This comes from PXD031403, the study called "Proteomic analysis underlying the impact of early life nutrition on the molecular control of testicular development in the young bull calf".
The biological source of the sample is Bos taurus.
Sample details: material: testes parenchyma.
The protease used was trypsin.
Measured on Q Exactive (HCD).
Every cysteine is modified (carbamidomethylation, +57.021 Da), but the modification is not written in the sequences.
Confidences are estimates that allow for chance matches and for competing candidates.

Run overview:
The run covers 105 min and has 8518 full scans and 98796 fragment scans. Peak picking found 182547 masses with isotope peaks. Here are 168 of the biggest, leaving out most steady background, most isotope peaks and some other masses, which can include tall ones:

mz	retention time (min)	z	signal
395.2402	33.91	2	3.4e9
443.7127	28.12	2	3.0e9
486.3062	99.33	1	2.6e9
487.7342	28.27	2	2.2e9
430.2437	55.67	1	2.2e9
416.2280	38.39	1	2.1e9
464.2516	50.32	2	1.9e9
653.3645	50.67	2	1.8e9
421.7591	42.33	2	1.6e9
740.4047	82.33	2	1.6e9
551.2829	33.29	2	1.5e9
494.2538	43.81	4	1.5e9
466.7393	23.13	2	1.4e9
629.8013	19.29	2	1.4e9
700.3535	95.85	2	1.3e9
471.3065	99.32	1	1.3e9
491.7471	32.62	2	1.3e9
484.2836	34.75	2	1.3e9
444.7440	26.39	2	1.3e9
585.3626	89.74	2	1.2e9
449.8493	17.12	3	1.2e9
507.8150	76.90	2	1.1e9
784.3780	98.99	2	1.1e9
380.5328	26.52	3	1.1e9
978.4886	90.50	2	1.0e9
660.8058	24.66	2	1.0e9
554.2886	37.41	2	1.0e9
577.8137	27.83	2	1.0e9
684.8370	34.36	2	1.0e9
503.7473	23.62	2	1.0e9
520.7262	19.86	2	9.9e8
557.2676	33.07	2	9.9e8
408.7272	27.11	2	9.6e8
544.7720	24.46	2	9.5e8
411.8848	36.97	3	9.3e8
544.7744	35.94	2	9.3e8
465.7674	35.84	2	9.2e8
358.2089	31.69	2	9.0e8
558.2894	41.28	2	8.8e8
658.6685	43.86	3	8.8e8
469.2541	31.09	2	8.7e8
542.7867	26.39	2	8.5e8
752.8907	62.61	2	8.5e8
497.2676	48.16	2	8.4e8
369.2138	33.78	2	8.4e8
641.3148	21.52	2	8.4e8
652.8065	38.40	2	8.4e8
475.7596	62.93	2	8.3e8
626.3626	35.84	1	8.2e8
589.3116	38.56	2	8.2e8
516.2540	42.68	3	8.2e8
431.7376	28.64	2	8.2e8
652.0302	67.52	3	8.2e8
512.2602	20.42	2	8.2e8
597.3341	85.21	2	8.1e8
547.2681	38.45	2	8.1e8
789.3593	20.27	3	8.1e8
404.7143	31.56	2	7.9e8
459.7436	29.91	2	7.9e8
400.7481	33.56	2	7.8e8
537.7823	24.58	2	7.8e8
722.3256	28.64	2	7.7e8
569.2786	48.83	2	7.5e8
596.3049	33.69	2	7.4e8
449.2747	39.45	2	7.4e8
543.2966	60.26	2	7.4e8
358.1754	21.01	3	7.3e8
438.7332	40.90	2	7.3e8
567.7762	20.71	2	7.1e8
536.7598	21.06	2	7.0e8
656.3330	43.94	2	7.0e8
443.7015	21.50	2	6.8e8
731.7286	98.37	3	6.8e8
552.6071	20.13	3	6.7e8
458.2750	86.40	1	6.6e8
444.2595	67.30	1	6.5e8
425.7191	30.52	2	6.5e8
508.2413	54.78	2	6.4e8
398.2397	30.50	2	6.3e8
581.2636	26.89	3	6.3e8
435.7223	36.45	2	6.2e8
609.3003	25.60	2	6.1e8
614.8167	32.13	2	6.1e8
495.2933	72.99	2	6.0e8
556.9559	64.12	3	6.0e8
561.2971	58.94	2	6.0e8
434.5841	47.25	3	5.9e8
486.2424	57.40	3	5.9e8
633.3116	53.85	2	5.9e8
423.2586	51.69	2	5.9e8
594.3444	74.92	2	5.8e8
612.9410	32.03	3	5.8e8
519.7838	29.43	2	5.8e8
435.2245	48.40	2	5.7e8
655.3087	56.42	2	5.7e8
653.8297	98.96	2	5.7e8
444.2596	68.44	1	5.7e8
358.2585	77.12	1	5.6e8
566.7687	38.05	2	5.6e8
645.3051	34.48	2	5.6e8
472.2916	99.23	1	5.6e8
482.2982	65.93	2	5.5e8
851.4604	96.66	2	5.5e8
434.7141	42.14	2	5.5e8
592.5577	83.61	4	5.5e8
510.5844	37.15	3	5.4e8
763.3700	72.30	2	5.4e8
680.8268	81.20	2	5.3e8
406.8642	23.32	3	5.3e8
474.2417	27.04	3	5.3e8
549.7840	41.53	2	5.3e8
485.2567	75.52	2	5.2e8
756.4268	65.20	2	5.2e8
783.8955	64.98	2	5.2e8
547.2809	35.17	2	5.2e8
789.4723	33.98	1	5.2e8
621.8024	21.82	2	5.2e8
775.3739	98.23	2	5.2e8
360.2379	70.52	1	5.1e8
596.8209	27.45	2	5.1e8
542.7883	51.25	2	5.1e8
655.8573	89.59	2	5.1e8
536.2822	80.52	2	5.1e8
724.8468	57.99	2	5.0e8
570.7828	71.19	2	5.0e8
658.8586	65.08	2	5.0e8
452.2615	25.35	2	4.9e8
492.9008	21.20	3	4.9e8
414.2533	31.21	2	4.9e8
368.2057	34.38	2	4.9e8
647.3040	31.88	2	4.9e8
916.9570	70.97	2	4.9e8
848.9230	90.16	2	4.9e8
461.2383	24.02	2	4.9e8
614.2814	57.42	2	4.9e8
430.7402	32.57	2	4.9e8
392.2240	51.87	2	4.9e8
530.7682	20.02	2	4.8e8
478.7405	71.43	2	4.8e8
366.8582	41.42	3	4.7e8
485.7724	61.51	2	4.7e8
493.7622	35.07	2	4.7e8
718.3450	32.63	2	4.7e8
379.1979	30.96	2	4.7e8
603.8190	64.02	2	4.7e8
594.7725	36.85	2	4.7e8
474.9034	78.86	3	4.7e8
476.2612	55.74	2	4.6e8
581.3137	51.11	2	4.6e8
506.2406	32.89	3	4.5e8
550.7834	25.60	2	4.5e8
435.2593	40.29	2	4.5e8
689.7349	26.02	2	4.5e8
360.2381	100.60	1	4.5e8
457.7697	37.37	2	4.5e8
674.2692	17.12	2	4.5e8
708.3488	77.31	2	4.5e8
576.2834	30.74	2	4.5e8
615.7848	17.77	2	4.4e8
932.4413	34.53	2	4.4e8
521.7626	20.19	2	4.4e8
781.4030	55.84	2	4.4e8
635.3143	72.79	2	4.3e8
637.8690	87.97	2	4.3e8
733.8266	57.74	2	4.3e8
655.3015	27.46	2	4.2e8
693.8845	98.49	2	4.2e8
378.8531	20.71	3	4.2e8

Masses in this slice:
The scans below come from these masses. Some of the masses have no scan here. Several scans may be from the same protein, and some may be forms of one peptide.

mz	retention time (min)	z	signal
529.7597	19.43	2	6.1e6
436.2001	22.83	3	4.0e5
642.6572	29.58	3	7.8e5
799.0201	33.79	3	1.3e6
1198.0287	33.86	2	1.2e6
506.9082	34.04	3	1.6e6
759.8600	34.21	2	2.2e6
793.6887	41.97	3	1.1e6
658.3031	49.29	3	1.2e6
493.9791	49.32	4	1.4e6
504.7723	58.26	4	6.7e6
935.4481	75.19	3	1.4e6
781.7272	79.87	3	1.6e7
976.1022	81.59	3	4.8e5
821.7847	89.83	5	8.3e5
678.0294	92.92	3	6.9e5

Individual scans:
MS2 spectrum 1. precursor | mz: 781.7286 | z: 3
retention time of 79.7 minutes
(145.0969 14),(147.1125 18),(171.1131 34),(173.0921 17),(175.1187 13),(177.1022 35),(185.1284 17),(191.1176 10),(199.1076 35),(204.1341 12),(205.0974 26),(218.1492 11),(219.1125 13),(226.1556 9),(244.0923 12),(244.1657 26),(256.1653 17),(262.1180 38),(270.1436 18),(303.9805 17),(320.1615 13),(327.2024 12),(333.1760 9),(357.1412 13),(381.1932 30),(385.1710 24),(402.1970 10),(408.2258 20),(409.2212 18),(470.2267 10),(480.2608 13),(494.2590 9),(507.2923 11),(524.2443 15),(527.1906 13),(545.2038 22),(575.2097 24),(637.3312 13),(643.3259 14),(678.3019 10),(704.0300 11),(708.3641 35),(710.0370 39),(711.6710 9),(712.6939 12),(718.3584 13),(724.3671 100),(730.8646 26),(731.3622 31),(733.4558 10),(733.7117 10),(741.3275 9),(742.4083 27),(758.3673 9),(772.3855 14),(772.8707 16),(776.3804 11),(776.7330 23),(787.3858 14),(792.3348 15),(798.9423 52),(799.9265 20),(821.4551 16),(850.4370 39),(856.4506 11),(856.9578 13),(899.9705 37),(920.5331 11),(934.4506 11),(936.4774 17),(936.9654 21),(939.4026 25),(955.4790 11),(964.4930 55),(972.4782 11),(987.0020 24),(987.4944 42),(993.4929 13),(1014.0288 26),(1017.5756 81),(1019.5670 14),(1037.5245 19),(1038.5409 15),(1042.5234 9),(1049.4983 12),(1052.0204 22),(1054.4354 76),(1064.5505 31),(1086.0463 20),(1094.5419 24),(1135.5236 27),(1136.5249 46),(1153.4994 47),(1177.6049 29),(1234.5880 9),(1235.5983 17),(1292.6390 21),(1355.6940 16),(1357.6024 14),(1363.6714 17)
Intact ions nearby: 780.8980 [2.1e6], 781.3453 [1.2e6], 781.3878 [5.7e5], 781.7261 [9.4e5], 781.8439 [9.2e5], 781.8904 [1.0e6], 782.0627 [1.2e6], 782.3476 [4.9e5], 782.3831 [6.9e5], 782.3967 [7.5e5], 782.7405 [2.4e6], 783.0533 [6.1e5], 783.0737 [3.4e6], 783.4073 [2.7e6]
Best match: ATPTTCDPTQVDHSVLLVGFGK, probability 0.90
Fragment matches: a2 at 145.0969 | y1 at 147.1125 | b2 at 173.0921 | y2 at 204.1341 | b3 at 270.1436 | y4 at 408.2258 | y5 at 507.2923 | y20^3 at 724.3671 | y7 at 733.4558 | y15^2 at 798.9423 | y16^2 at 856.4506 | y16^2 13C at 856.9578 | y17^2 at 936.4774 | y18^2 at 987.0020 | y19^2 at 1037.5245 | y20^2 at 1086.0463
Apparently also in the isolation window: GFGFVDFNSEEDAK, 2+, precursor 781.35. Ions: b2 at 205.0974 | y2 at 218.1492 | b3 at 262.1180 | y3 at 333.1760 | y7 at 792.3348 | y8 at 939.4026 | y9 at 1054.4354 | y10 at 1153.4994

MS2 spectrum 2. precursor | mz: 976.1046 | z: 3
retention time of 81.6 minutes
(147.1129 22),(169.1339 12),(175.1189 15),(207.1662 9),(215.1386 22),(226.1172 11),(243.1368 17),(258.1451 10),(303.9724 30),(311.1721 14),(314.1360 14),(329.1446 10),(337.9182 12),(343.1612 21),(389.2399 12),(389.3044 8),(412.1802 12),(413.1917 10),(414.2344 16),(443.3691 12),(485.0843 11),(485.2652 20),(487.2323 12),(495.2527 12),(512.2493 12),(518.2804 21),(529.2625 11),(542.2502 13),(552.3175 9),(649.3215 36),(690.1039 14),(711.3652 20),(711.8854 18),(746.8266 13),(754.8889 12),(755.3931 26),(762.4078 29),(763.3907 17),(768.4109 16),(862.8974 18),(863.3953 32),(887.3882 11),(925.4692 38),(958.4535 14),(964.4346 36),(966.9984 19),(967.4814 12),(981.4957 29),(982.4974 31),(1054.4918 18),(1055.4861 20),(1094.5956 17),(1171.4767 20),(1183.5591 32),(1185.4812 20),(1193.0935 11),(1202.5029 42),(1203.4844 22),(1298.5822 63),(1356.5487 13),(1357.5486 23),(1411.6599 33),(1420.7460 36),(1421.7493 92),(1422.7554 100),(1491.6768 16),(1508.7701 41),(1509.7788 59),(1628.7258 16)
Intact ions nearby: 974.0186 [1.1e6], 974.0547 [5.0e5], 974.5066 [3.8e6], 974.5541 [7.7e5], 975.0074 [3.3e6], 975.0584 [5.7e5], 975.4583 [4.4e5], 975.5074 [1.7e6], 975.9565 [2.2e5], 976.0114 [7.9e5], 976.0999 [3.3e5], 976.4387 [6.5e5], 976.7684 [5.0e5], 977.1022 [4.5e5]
Best match: LENKPEDDM[+15.9949]NPSELDEEYLMELEK, probability 0.99
Fragment matches: y1 at 147.1129 | a2 at 215.1386 | b2 at 243.1368 | y2-H2O at 258.1451 | PSE internal at 314.1360 | y3 at 389.2399 | b4 at 485.2652 | y4 at 518.2804 | y5 at 649.3215 | b6 at 711.3652 | y6 at 762.4078 | y14^2 at 862.8974 | y14^2 13C at 863.3953 | y7 at 925.4692 | y9 at 1183.5591 | b10-NH3 at 1185.4812 | b10 at 1202.5029 | y10 at 1298.5822 | y11 at 1411.6599 | b14 at 1628.7258

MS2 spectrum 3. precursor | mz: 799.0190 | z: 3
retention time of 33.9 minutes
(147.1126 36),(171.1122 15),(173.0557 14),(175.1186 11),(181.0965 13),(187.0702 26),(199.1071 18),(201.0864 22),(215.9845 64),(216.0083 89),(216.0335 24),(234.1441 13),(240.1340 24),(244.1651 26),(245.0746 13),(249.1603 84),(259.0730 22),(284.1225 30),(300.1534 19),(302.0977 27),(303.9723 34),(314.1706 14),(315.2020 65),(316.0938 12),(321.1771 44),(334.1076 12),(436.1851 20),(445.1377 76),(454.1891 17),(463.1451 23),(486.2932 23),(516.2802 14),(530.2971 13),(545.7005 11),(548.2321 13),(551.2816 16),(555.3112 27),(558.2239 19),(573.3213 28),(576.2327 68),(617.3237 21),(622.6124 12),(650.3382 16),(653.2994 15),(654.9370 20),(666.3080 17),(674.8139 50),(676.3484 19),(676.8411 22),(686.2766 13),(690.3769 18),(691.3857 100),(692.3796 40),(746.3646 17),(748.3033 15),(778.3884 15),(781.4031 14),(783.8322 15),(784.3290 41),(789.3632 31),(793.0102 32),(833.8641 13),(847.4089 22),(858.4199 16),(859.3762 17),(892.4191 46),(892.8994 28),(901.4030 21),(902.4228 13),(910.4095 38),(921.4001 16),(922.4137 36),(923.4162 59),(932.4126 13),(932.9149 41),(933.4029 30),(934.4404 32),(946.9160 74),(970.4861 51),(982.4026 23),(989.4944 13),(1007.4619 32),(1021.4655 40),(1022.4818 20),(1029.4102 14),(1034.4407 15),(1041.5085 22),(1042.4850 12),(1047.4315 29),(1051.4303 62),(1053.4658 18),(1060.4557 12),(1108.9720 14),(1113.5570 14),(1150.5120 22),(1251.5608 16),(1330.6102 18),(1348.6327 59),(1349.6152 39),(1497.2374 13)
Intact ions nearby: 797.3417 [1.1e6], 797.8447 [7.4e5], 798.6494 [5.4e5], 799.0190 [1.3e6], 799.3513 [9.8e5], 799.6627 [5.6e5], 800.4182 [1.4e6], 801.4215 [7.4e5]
Best match: EM[+15.9949]GEIPGESTPTESSTESSQPAK, probability 0.99
Fragment matches: y1 at 147.1126 | b2-H2O at 259.0730 | PGE internal at 284.1225 | GEI internal at 300.1534 | y3 at 315.2020 | b3-H2O at 316.0938 | b3 at 334.1076 | b4-H2O at 445.1377 | b4 at 463.1451 | y5 at 530.2971 | b5-H2O at 558.2239 | b5 at 576.2327 | y6 at 617.3237 | y13-NH3^2 at 666.3080 | y13^2 at 674.8139 | y7 at 746.3646 | p-H2O^3 at 793.0102 | y8 at 847.4089 | y18-H2O^2 at 901.4030 | y18^2 at 910.4095 | y9 at 934.4404 | y10 at 1021.4655 | y20-H2O^2 at 1022.4818 | b10-H2O at 1029.4102 | b10 at 1047.4315 | y11 at 1150.5120 | y12 at 1251.5608 | y13-H2O at 1330.6102 | y13 at 1348.6327

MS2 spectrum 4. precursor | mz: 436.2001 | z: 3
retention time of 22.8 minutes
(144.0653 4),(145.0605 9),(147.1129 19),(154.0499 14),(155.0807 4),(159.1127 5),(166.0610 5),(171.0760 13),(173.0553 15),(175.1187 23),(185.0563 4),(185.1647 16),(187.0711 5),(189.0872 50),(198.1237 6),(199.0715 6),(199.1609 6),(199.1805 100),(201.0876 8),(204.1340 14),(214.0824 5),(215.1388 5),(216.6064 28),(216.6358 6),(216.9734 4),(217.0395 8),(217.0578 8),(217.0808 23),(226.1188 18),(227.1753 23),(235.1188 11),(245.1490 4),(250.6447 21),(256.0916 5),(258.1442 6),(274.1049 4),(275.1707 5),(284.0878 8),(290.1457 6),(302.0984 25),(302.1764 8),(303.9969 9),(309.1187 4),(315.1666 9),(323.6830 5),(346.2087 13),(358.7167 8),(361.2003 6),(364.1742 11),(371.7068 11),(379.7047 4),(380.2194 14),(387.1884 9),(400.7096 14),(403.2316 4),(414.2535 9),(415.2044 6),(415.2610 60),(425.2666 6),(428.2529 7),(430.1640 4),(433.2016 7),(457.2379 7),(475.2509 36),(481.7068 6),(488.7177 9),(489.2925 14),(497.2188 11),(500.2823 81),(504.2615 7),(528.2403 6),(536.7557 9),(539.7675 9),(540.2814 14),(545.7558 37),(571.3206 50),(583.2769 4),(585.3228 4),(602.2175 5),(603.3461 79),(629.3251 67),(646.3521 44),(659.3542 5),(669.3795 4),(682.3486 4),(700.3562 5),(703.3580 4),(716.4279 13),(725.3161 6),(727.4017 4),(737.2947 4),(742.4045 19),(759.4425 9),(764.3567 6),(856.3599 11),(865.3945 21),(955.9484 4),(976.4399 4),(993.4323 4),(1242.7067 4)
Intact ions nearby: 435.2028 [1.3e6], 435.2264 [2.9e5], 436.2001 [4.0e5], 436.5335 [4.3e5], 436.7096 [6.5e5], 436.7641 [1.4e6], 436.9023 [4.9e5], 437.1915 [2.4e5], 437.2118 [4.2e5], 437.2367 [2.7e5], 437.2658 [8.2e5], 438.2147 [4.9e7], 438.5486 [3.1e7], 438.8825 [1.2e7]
Best match: SEPQTCDWRK, probability 0.50
Fragment matches: y1 at 147.1129 | a2 at 189.0872 | b2-H2O at 199.0715 | b2 at 217.0808 | y3^2 at 245.1490 | y8^3 at 364.1742 | y6^2 at 433.2016 | y7-NH3^2 at 488.7177 | y3 at 489.2925 | y8-H2O^2 at 536.7557 | y8^2 at 545.7558 | y6 at 865.3945

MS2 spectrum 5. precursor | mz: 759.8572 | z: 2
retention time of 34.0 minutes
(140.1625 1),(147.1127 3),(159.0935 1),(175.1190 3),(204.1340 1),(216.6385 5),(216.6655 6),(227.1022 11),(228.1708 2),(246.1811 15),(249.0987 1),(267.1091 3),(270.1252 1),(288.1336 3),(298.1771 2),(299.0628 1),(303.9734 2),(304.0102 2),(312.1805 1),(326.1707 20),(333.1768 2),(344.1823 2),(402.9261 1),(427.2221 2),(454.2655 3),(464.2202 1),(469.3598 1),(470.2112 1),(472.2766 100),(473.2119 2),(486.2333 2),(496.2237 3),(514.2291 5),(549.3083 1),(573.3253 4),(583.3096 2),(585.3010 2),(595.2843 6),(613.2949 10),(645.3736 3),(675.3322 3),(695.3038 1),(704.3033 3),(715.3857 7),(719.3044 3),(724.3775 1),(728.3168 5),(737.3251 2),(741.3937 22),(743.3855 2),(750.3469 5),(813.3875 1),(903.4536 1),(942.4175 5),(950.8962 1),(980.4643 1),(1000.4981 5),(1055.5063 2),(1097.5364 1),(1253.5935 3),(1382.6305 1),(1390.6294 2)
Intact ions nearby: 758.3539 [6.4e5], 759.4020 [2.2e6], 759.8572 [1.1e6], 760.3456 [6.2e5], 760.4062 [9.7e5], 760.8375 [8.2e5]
Best match: KGDYIEAESSYTR, probability 0.90
Fragment matches: y1 at 175.1190 | b4 at 464.2202 | y5-H2O at 595.2843 | y5 at 613.2949 | y7 at 813.3875 | y8 at 942.4175 | y9 at 1055.5063 | y12 at 1390.6294

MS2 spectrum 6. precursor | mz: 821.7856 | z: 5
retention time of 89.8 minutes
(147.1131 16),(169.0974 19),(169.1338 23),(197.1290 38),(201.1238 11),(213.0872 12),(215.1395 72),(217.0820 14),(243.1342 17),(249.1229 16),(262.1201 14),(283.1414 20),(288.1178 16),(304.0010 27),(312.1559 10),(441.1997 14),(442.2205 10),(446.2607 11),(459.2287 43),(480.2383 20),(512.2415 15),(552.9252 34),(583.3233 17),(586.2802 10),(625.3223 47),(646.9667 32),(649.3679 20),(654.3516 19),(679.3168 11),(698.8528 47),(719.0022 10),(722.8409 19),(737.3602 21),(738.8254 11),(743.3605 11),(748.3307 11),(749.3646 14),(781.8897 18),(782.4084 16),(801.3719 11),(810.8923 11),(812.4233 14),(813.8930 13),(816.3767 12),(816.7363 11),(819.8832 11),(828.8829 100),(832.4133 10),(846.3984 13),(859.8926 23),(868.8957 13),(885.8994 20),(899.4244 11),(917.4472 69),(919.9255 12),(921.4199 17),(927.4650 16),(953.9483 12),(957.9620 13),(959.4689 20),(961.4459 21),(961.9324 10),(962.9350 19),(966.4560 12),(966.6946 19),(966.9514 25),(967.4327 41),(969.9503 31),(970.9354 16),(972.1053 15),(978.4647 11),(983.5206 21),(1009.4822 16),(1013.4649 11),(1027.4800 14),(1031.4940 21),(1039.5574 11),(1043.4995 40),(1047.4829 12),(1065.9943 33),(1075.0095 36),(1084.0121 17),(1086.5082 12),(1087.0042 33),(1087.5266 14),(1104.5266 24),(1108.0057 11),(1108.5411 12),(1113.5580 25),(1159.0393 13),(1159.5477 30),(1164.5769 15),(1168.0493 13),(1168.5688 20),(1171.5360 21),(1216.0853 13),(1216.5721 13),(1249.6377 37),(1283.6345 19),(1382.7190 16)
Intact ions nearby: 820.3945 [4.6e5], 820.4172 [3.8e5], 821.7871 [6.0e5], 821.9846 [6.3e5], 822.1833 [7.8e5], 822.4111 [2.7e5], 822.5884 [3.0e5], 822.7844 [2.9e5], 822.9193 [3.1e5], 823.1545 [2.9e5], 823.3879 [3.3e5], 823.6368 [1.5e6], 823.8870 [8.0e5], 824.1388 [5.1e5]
Best match: EISEAFASTGFDRHTSPVFSPANPDSSVEDCLAHLGEK, probability 0.90
Fragment matches: y1 at 147.1131 | PA internal at 169.0974 | PV-CO internal at 169.1338 | PV internal at 197.1290 | IS internal at 201.1238 | PD internal at 213.0872 | a2 at 215.1395 | SE internal at 217.0820 | b2 at 243.1342 | PAN internal at 283.1414 | SEA internal at 288.1178 | b3-H2O at 312.1559 | b4-H2O at 441.1997 | y4 at 446.2607 | b5-H2O at 512.2415 | y15^3 at 552.9252 | y5 at 583.3233 | y10^2 at 586.2802 | y18^3 at 646.9667 | y6 at 654.3516 | y12^2 at 679.3168 | y13^2 at 722.8409 | b15-H2O^2 at 816.3767 | y15-H2O^2 at 819.8832 | y15^2 at 828.8829 | b16-H2O^2 at 859.8926 | b16^2 at 868.8957 | y16^2 at 885.8994 | y17^2 at 921.4199 | y8 at 927.4650 | b18-H2O^2 at 957.9620 | y18-NH3^2 at 961.4459 | b18^2 at 966.9514 | y18^2 at 969.9503 | y19^2 at 1013.4649 | b19-H2O^2 at 1031.4940 | b20-H2O^2 at 1075.0095 | b20^2 at 1084.0121 | y20^2 at 1087.0042 | b22-H2O^2 at 1159.0393 | b22-NH3^2 at 1159.5477 | b22^2 at 1168.0493 | y10 at 1171.5360 | b23-H2O^2 at 1216.0853 | b23-NH3^2 at 1216.5721

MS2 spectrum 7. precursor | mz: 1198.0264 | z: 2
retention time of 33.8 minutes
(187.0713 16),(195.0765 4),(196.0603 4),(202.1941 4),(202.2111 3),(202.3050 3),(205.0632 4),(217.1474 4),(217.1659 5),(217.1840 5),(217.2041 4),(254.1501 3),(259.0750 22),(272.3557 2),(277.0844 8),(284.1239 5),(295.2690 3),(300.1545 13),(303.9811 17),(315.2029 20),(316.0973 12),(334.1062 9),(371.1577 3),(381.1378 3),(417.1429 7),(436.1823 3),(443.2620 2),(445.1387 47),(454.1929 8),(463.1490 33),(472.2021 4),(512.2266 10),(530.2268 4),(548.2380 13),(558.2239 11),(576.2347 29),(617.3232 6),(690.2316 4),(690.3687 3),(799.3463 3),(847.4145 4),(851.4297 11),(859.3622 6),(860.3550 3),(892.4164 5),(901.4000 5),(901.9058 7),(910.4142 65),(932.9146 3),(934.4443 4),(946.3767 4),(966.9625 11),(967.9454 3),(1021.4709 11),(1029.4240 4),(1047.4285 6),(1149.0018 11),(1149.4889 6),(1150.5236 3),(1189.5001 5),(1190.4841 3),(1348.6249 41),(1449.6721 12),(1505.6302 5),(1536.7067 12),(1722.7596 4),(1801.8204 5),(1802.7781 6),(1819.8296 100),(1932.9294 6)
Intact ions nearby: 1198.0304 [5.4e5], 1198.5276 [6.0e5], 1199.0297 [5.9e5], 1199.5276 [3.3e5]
The same neutral mass as scan 3, in a different charge state and at about the same time. The peaks in common include that scan's y3, y6, y8, y9, y10, y11, y13 and y18^2.
Best match: EM[+15.9949]GEIPGESTPTESSTESSQPAK, probability 0.99
Fragment matches: GE internal at 187.0713 | M[+15.9949]G internal at 205.0632 | b2-H2O at 259.0750 | b2 at 277.0844 | PGE internal at 284.1239 | GEI internal at 300.1545 | y3 at 315.2029 | b3-H2O at 316.0973 | b3 at 334.1062 | PGES internal at 371.1577 | y4 at 443.2620 | b4-H2O at 445.1387 | b4 at 463.1490 | PGEST internal at 472.2021 | a5 at 548.2380 | b5-H2O at 558.2239 | b5 at 576.2347 | y6 at 617.3232 | y8 at 847.4145 | b8 at 859.3622 | y18-H2O^2 at 901.4000 | y18-NH3^2 at 901.9058 | y18^2 at 910.4142 | y9 at 934.4443 | b9 at 946.3767 | y19^2 at 966.9625 | y10 at 1021.4709 | b10-H2O at 1029.4240 | b10 at 1047.4285 | y11 at 1150.5236 | p-NH3^2 at 1189.5001 | y13 at 1348.6249 | y14 at 1449.6721 | y15 at 1536.7067 | y17 at 1722.7596 | y18-H2O at 1801.8204 | y18-NH3 at 1802.7781 | y18 at 1819.8296 | y19 at 1932.9294

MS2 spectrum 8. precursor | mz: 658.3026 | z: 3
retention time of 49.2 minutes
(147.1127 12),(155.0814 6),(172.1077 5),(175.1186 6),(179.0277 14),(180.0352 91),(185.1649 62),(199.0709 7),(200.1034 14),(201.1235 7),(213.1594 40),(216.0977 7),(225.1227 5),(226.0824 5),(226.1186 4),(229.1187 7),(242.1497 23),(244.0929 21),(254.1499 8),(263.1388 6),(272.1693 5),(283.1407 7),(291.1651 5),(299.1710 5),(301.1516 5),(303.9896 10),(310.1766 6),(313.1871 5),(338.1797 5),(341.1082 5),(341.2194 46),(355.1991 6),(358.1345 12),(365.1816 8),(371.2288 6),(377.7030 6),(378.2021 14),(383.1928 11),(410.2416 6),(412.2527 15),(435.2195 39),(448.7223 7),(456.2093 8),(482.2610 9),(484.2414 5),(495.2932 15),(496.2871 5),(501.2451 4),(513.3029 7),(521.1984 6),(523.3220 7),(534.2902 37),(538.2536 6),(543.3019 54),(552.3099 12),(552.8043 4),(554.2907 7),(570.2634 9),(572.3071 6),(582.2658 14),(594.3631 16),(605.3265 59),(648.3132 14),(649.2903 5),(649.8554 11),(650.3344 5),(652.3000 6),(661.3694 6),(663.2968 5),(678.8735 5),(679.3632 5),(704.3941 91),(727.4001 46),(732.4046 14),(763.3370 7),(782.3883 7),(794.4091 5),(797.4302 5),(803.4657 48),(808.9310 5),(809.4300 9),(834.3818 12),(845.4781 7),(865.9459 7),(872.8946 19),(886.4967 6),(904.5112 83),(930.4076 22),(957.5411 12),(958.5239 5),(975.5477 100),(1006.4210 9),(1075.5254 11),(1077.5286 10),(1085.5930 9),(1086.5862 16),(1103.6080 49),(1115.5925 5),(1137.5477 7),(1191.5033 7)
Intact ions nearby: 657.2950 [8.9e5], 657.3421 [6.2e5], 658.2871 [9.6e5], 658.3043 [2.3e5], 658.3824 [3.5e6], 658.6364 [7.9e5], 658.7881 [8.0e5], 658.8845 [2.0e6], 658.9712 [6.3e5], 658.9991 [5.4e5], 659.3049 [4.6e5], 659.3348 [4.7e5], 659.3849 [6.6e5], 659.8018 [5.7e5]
Best match: IDYRPHGGAGDADFYYR, probability 0.90
Fragment matches: y1 at 175.1186 | a2 at 201.1235 | b2 at 229.1187 | y2 at 338.1797 | b8^2 at 448.7223 | b9^2 at 484.2414 | y3 at 501.2451 | b11^2 at 570.2634 | y15^3 at 582.2658 | y4 at 648.3132 | p-H2O^3 at 652.3000 | b13^2 at 663.2968 | y5 at 763.3370 | b6 at 782.3883 | y6 at 834.3818 | y15^2 at 872.8946 | y16^2 at 930.4076 | y8 at 1006.4210 | y11 at 1191.5033
Apparently also in the isolation window: VLQATVVAVGSGSK, 2+, precursor 658.38. Ions: y1 at 147.1127 | b2 at 213.1594 | y3 at 291.1651 | b3 at 341.2194 | b4 at 412.2527 | y5 at 435.2195 | b5 at 513.3029 | y6 at 534.2902 | y7 at 605.3265 | y8 at 704.3941 | y9 at 803.4657 | y10 at 904.5112 | y11 at 975.5477 | y12 at 1103.6080

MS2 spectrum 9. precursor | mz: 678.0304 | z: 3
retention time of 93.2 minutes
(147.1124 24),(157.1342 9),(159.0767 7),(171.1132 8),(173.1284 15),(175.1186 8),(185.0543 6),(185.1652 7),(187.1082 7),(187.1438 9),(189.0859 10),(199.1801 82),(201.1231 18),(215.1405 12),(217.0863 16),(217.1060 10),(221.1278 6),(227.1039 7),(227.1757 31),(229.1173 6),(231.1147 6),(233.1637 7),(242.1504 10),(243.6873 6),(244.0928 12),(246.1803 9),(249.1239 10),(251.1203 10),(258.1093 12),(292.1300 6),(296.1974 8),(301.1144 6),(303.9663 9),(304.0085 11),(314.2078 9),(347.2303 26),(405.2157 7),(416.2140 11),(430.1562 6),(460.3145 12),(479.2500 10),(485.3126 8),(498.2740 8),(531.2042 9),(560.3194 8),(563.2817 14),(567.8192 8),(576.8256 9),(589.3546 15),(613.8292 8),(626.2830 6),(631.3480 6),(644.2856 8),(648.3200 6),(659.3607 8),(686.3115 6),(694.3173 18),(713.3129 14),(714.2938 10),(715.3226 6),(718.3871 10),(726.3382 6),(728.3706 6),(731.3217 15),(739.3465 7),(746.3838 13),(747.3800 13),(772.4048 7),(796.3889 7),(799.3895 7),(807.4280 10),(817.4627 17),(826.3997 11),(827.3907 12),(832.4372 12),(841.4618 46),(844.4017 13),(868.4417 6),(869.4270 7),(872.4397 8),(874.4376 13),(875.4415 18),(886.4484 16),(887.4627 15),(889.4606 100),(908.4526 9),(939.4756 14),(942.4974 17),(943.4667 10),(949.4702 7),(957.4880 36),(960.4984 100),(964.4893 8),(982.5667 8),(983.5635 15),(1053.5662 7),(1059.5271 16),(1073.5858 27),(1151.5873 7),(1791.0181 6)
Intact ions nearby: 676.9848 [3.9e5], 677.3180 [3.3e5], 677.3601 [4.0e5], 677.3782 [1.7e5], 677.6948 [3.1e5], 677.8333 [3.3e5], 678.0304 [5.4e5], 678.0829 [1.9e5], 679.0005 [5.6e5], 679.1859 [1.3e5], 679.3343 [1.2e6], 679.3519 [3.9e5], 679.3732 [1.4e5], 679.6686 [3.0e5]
Best match: no peptide assigned

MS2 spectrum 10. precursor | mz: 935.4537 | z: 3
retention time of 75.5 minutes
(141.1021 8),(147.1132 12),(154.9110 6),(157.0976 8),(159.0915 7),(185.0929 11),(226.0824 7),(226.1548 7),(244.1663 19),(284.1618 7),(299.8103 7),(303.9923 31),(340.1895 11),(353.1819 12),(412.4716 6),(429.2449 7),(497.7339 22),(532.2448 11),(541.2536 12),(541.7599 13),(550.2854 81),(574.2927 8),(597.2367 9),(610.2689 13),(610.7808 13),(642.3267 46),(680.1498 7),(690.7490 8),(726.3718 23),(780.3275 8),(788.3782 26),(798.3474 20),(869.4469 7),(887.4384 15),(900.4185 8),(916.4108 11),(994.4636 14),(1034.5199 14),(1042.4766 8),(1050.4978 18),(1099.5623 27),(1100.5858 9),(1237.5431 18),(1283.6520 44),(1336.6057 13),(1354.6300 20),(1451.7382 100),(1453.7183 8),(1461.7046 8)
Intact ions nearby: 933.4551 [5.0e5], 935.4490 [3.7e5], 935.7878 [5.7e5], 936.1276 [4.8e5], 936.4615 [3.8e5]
Best match: FSPLEPGATPTDEPNSLYVACQGQPK picked at isotope +1, probability 0.90
Fragment matches: y1 at 147.1132 | y2-H2O at 226.1548 | y2 at 244.1663 | y4 at 429.2449 | b5 at 574.2927 | y7 at 788.3782 | y8 at 887.4384 | y18-NH3^2 at 994.4636 | y9 at 1050.4978 | y13 at 1461.7046

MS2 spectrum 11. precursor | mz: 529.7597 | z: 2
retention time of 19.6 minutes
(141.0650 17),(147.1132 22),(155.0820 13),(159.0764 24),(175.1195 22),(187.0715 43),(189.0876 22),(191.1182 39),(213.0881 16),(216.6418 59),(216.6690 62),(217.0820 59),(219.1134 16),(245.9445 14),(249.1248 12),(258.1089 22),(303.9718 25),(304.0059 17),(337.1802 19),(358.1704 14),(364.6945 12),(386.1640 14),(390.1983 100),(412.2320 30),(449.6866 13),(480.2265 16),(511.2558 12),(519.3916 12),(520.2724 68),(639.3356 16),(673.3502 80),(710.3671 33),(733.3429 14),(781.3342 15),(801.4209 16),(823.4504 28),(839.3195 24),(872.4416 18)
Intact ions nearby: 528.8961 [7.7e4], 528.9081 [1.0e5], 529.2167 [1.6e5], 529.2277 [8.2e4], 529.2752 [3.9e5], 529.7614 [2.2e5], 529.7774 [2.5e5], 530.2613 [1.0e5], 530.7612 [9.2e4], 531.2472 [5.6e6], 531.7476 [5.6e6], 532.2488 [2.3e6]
Best match: GEAEGPGGKEK, probability 0.25
Fragment matches: y1 at 147.1132 | a2 at 159.0764 | b2 at 187.0715 | b3 at 258.1089 | y9 at 872.4416

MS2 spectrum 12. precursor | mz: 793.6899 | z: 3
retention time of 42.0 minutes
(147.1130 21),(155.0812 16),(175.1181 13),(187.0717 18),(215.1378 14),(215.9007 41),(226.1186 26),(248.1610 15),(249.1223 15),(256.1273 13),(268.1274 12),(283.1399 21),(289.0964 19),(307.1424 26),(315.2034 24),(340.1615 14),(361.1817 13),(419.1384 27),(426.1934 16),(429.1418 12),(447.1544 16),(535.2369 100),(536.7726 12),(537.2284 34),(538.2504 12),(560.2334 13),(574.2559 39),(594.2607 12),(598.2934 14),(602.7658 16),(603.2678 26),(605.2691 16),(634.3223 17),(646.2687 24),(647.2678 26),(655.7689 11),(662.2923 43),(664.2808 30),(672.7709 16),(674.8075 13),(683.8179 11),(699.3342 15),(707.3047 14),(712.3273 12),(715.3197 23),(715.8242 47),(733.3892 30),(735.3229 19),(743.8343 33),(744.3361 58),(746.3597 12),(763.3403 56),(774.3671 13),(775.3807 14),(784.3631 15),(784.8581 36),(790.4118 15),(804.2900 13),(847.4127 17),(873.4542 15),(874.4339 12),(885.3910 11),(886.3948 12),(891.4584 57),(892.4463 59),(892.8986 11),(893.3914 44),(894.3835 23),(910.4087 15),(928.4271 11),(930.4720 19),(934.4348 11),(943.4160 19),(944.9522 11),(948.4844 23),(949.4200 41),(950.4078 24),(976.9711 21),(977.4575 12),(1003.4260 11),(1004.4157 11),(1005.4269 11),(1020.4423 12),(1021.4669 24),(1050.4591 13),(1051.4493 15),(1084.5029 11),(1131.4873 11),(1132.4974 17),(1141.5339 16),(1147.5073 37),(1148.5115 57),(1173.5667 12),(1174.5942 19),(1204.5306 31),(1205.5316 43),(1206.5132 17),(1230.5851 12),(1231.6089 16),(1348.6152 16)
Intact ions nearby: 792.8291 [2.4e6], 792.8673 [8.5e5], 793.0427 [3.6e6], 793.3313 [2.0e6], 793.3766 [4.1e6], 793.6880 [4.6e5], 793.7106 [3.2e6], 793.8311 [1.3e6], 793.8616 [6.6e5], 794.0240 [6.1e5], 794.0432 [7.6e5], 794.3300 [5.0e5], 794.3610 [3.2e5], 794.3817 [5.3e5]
Compared with scan 3, this peptide measures about 15.99 Da lighter. Recurring here: scan 3's y3, y7, y8, y9, y10, y13, y13^2 and y18^2. Shifted by that mass: scan 3's b4 to 447.1544, b5 to 560.2334.
Best match: EMGEIPGESTPTESSTESSQPAK, probability 0.90
Fragment matches: y1 at 147.1130 | y3 at 315.2034 | b4-H2O at 429.1418 | b4 at 447.1544 | b5 at 560.2334 | y13^2 at 674.8075 | y7 at 746.3597 | y8 at 847.4127 | y18^2 at 910.4087 | y9 at 934.4348 | y10 at 1021.4669 | y21-NH3^2 at 1051.4493 | y11-H2O at 1132.4974 | y13 at 1348.6152

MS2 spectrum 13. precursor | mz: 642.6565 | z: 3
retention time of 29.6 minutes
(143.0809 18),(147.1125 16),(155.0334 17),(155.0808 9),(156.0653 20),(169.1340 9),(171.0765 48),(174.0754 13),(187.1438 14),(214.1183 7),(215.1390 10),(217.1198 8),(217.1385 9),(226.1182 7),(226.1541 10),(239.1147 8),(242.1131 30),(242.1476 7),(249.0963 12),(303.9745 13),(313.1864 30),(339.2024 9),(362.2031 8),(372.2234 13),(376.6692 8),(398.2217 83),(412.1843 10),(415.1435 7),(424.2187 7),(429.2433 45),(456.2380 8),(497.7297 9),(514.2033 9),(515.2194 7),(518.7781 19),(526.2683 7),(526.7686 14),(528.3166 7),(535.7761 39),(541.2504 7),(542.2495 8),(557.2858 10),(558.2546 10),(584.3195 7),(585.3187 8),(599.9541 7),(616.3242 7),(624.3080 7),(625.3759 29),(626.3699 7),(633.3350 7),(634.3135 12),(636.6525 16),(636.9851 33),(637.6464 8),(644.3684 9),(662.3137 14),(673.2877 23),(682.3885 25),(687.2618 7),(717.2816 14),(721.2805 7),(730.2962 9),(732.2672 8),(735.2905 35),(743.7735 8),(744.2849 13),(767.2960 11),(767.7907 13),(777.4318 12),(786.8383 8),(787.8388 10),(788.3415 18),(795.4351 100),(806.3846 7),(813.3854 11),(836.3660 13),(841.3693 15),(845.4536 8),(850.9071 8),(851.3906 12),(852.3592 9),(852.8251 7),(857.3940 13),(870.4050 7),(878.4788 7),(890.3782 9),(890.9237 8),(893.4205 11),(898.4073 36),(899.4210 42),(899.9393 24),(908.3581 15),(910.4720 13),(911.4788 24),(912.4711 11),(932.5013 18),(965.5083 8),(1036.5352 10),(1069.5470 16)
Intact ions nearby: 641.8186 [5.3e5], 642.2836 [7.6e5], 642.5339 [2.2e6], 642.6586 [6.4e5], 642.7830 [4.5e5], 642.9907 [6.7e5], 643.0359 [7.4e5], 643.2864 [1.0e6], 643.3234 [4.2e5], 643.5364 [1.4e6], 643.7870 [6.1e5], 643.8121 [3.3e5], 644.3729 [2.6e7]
Best match: KPSGGDVSEHSLEIQSQK, probability 0.99
Fragment matches: y1 at 147.1125 | b5^2 at 214.1183 | b2 at 226.1541 | b3 at 313.1864 | y3 at 362.2031 | b10^2 at 497.7297 | y9-NH3^2 at 526.7686 | b11^2 at 541.2504 | b6 at 542.2495 | y17^3 at 599.9541 | b7-NH3 at 624.3080 | y11-H2O^2 at 634.3135 | p-H2O^3 at 636.6525 | p-NH3^3 at 636.9851 | b13^2 at 662.3137 | y16^2 at 850.9071 | b9 at 857.3940 | y17-NH3^2 at 890.9237 | y17^2 at 899.4210 | y8 at 932.5013 | y9 at 1069.5470

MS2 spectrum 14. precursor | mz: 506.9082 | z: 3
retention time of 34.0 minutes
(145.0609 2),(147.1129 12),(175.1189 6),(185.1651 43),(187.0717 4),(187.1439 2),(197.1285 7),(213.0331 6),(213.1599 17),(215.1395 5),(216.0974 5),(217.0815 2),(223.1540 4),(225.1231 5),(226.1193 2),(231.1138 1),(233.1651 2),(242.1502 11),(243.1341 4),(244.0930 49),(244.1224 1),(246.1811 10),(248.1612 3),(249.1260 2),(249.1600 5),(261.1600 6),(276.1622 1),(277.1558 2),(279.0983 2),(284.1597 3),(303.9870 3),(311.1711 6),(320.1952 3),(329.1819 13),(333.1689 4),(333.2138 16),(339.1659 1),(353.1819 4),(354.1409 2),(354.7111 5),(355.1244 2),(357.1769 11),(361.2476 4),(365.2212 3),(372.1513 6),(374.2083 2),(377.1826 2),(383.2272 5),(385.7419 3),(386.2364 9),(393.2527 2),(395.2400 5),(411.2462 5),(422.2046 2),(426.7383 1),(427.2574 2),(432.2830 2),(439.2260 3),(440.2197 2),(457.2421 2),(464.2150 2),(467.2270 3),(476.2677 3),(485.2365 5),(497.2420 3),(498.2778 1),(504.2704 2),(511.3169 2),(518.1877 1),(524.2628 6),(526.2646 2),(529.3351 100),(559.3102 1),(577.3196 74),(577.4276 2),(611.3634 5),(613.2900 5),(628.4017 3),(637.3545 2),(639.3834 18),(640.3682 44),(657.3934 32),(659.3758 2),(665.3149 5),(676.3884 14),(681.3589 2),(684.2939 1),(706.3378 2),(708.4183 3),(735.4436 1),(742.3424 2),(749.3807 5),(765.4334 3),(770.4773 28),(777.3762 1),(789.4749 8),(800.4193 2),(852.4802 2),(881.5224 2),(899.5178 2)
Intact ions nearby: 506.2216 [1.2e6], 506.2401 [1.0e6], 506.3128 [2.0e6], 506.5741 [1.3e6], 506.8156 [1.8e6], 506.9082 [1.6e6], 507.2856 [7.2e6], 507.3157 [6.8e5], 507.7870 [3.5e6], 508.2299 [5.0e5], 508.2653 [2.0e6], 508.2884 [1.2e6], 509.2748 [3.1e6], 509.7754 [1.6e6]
Same neutral mass as scan 5, at another charge and at about the same time. The peaks in common include scan 5's b4, y1 and y5.
Best match: KGDYIEAESSYTR, probability 0.90
Fragment matches: y1 at 175.1189 | y2 at 276.1622 | y3-NH3 at 422.2046 | y3 at 439.2260 | b4 at 464.2150 | y4 at 526.2646 | y5 at 613.2900 | b6 at 706.3378 | y6 at 742.3424 | a7 at 749.3807 | b7 at 777.3762
Apparently also in the isolation window: GGEIQPVSVK, 2+, precursor 507.28. Ions: y1 at 147.1129 | b3 at 244.0930 | y2 at 246.1811 | y3 at 333.2138 | b4 at 357.1769 | y4 at 432.2830 | b5 at 485.2365 | y5 at 529.3351 | y6 at 657.3934 | b7 at 681.3589 | y7 at 770.4773 | y8 at 899.5178

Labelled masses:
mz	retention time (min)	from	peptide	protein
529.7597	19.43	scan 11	GEAEGPGGKEK (only a guess)	KMT2D, if the peptide is right
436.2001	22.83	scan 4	SEPQTCDWRK (uncertain)	CTSW, if the peptide is right
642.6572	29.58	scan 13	KPSGGDVSEHSLEIQSQK	GPATCH8
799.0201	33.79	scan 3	EM[+15.9949]GEIPGESTPTESSTESSQPAK	CLCC1
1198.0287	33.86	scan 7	EM[+15.9949]GEIPGESTPTESSTESSQPAK	CLCC1
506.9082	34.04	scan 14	KGDYIEAESSYTR	TTC1
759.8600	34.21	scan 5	KGDYIEAESSYTR	TTC1
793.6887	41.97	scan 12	EMGEIPGESTPTESSTESSQPAK	CLCC1
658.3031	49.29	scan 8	IDYRPHGGAGDADFYYR	CLCC1
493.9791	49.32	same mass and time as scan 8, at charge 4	IDYRPHGGAGDADFYYR	CLCC1
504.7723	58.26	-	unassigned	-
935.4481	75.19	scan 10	FSPLEPGATPTDEPNSLYVACQGQPK picked at isotope +1	KMT2D
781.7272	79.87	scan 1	ATPTTCDPTQVDHSVLLVGFGK	CTSW
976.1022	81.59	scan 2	LENKPEDDM[+15.9949]NPSELDEEYLMELEK	TTC1
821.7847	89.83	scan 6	EISEAFASTGFDRHTSPVFSPANPDSSVEDCLAHLGEK	BCL2L13
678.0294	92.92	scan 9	unassigned	-

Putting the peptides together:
- Scans 2, 5 and 14: 2 peptides of Tetratricopeptide repeat protein 1 (TTC1, Q3ZBR5). These scans cover residues 79-102 and 129-141 of its 292 residues.
- Scans 3, 7, 8 and 12: 2 peptides of Chloride channel CLIC-like protein 1 (CLCC1, Q1LZF8). These scans cover residues 385-401 and 473-495 of its 542 residues.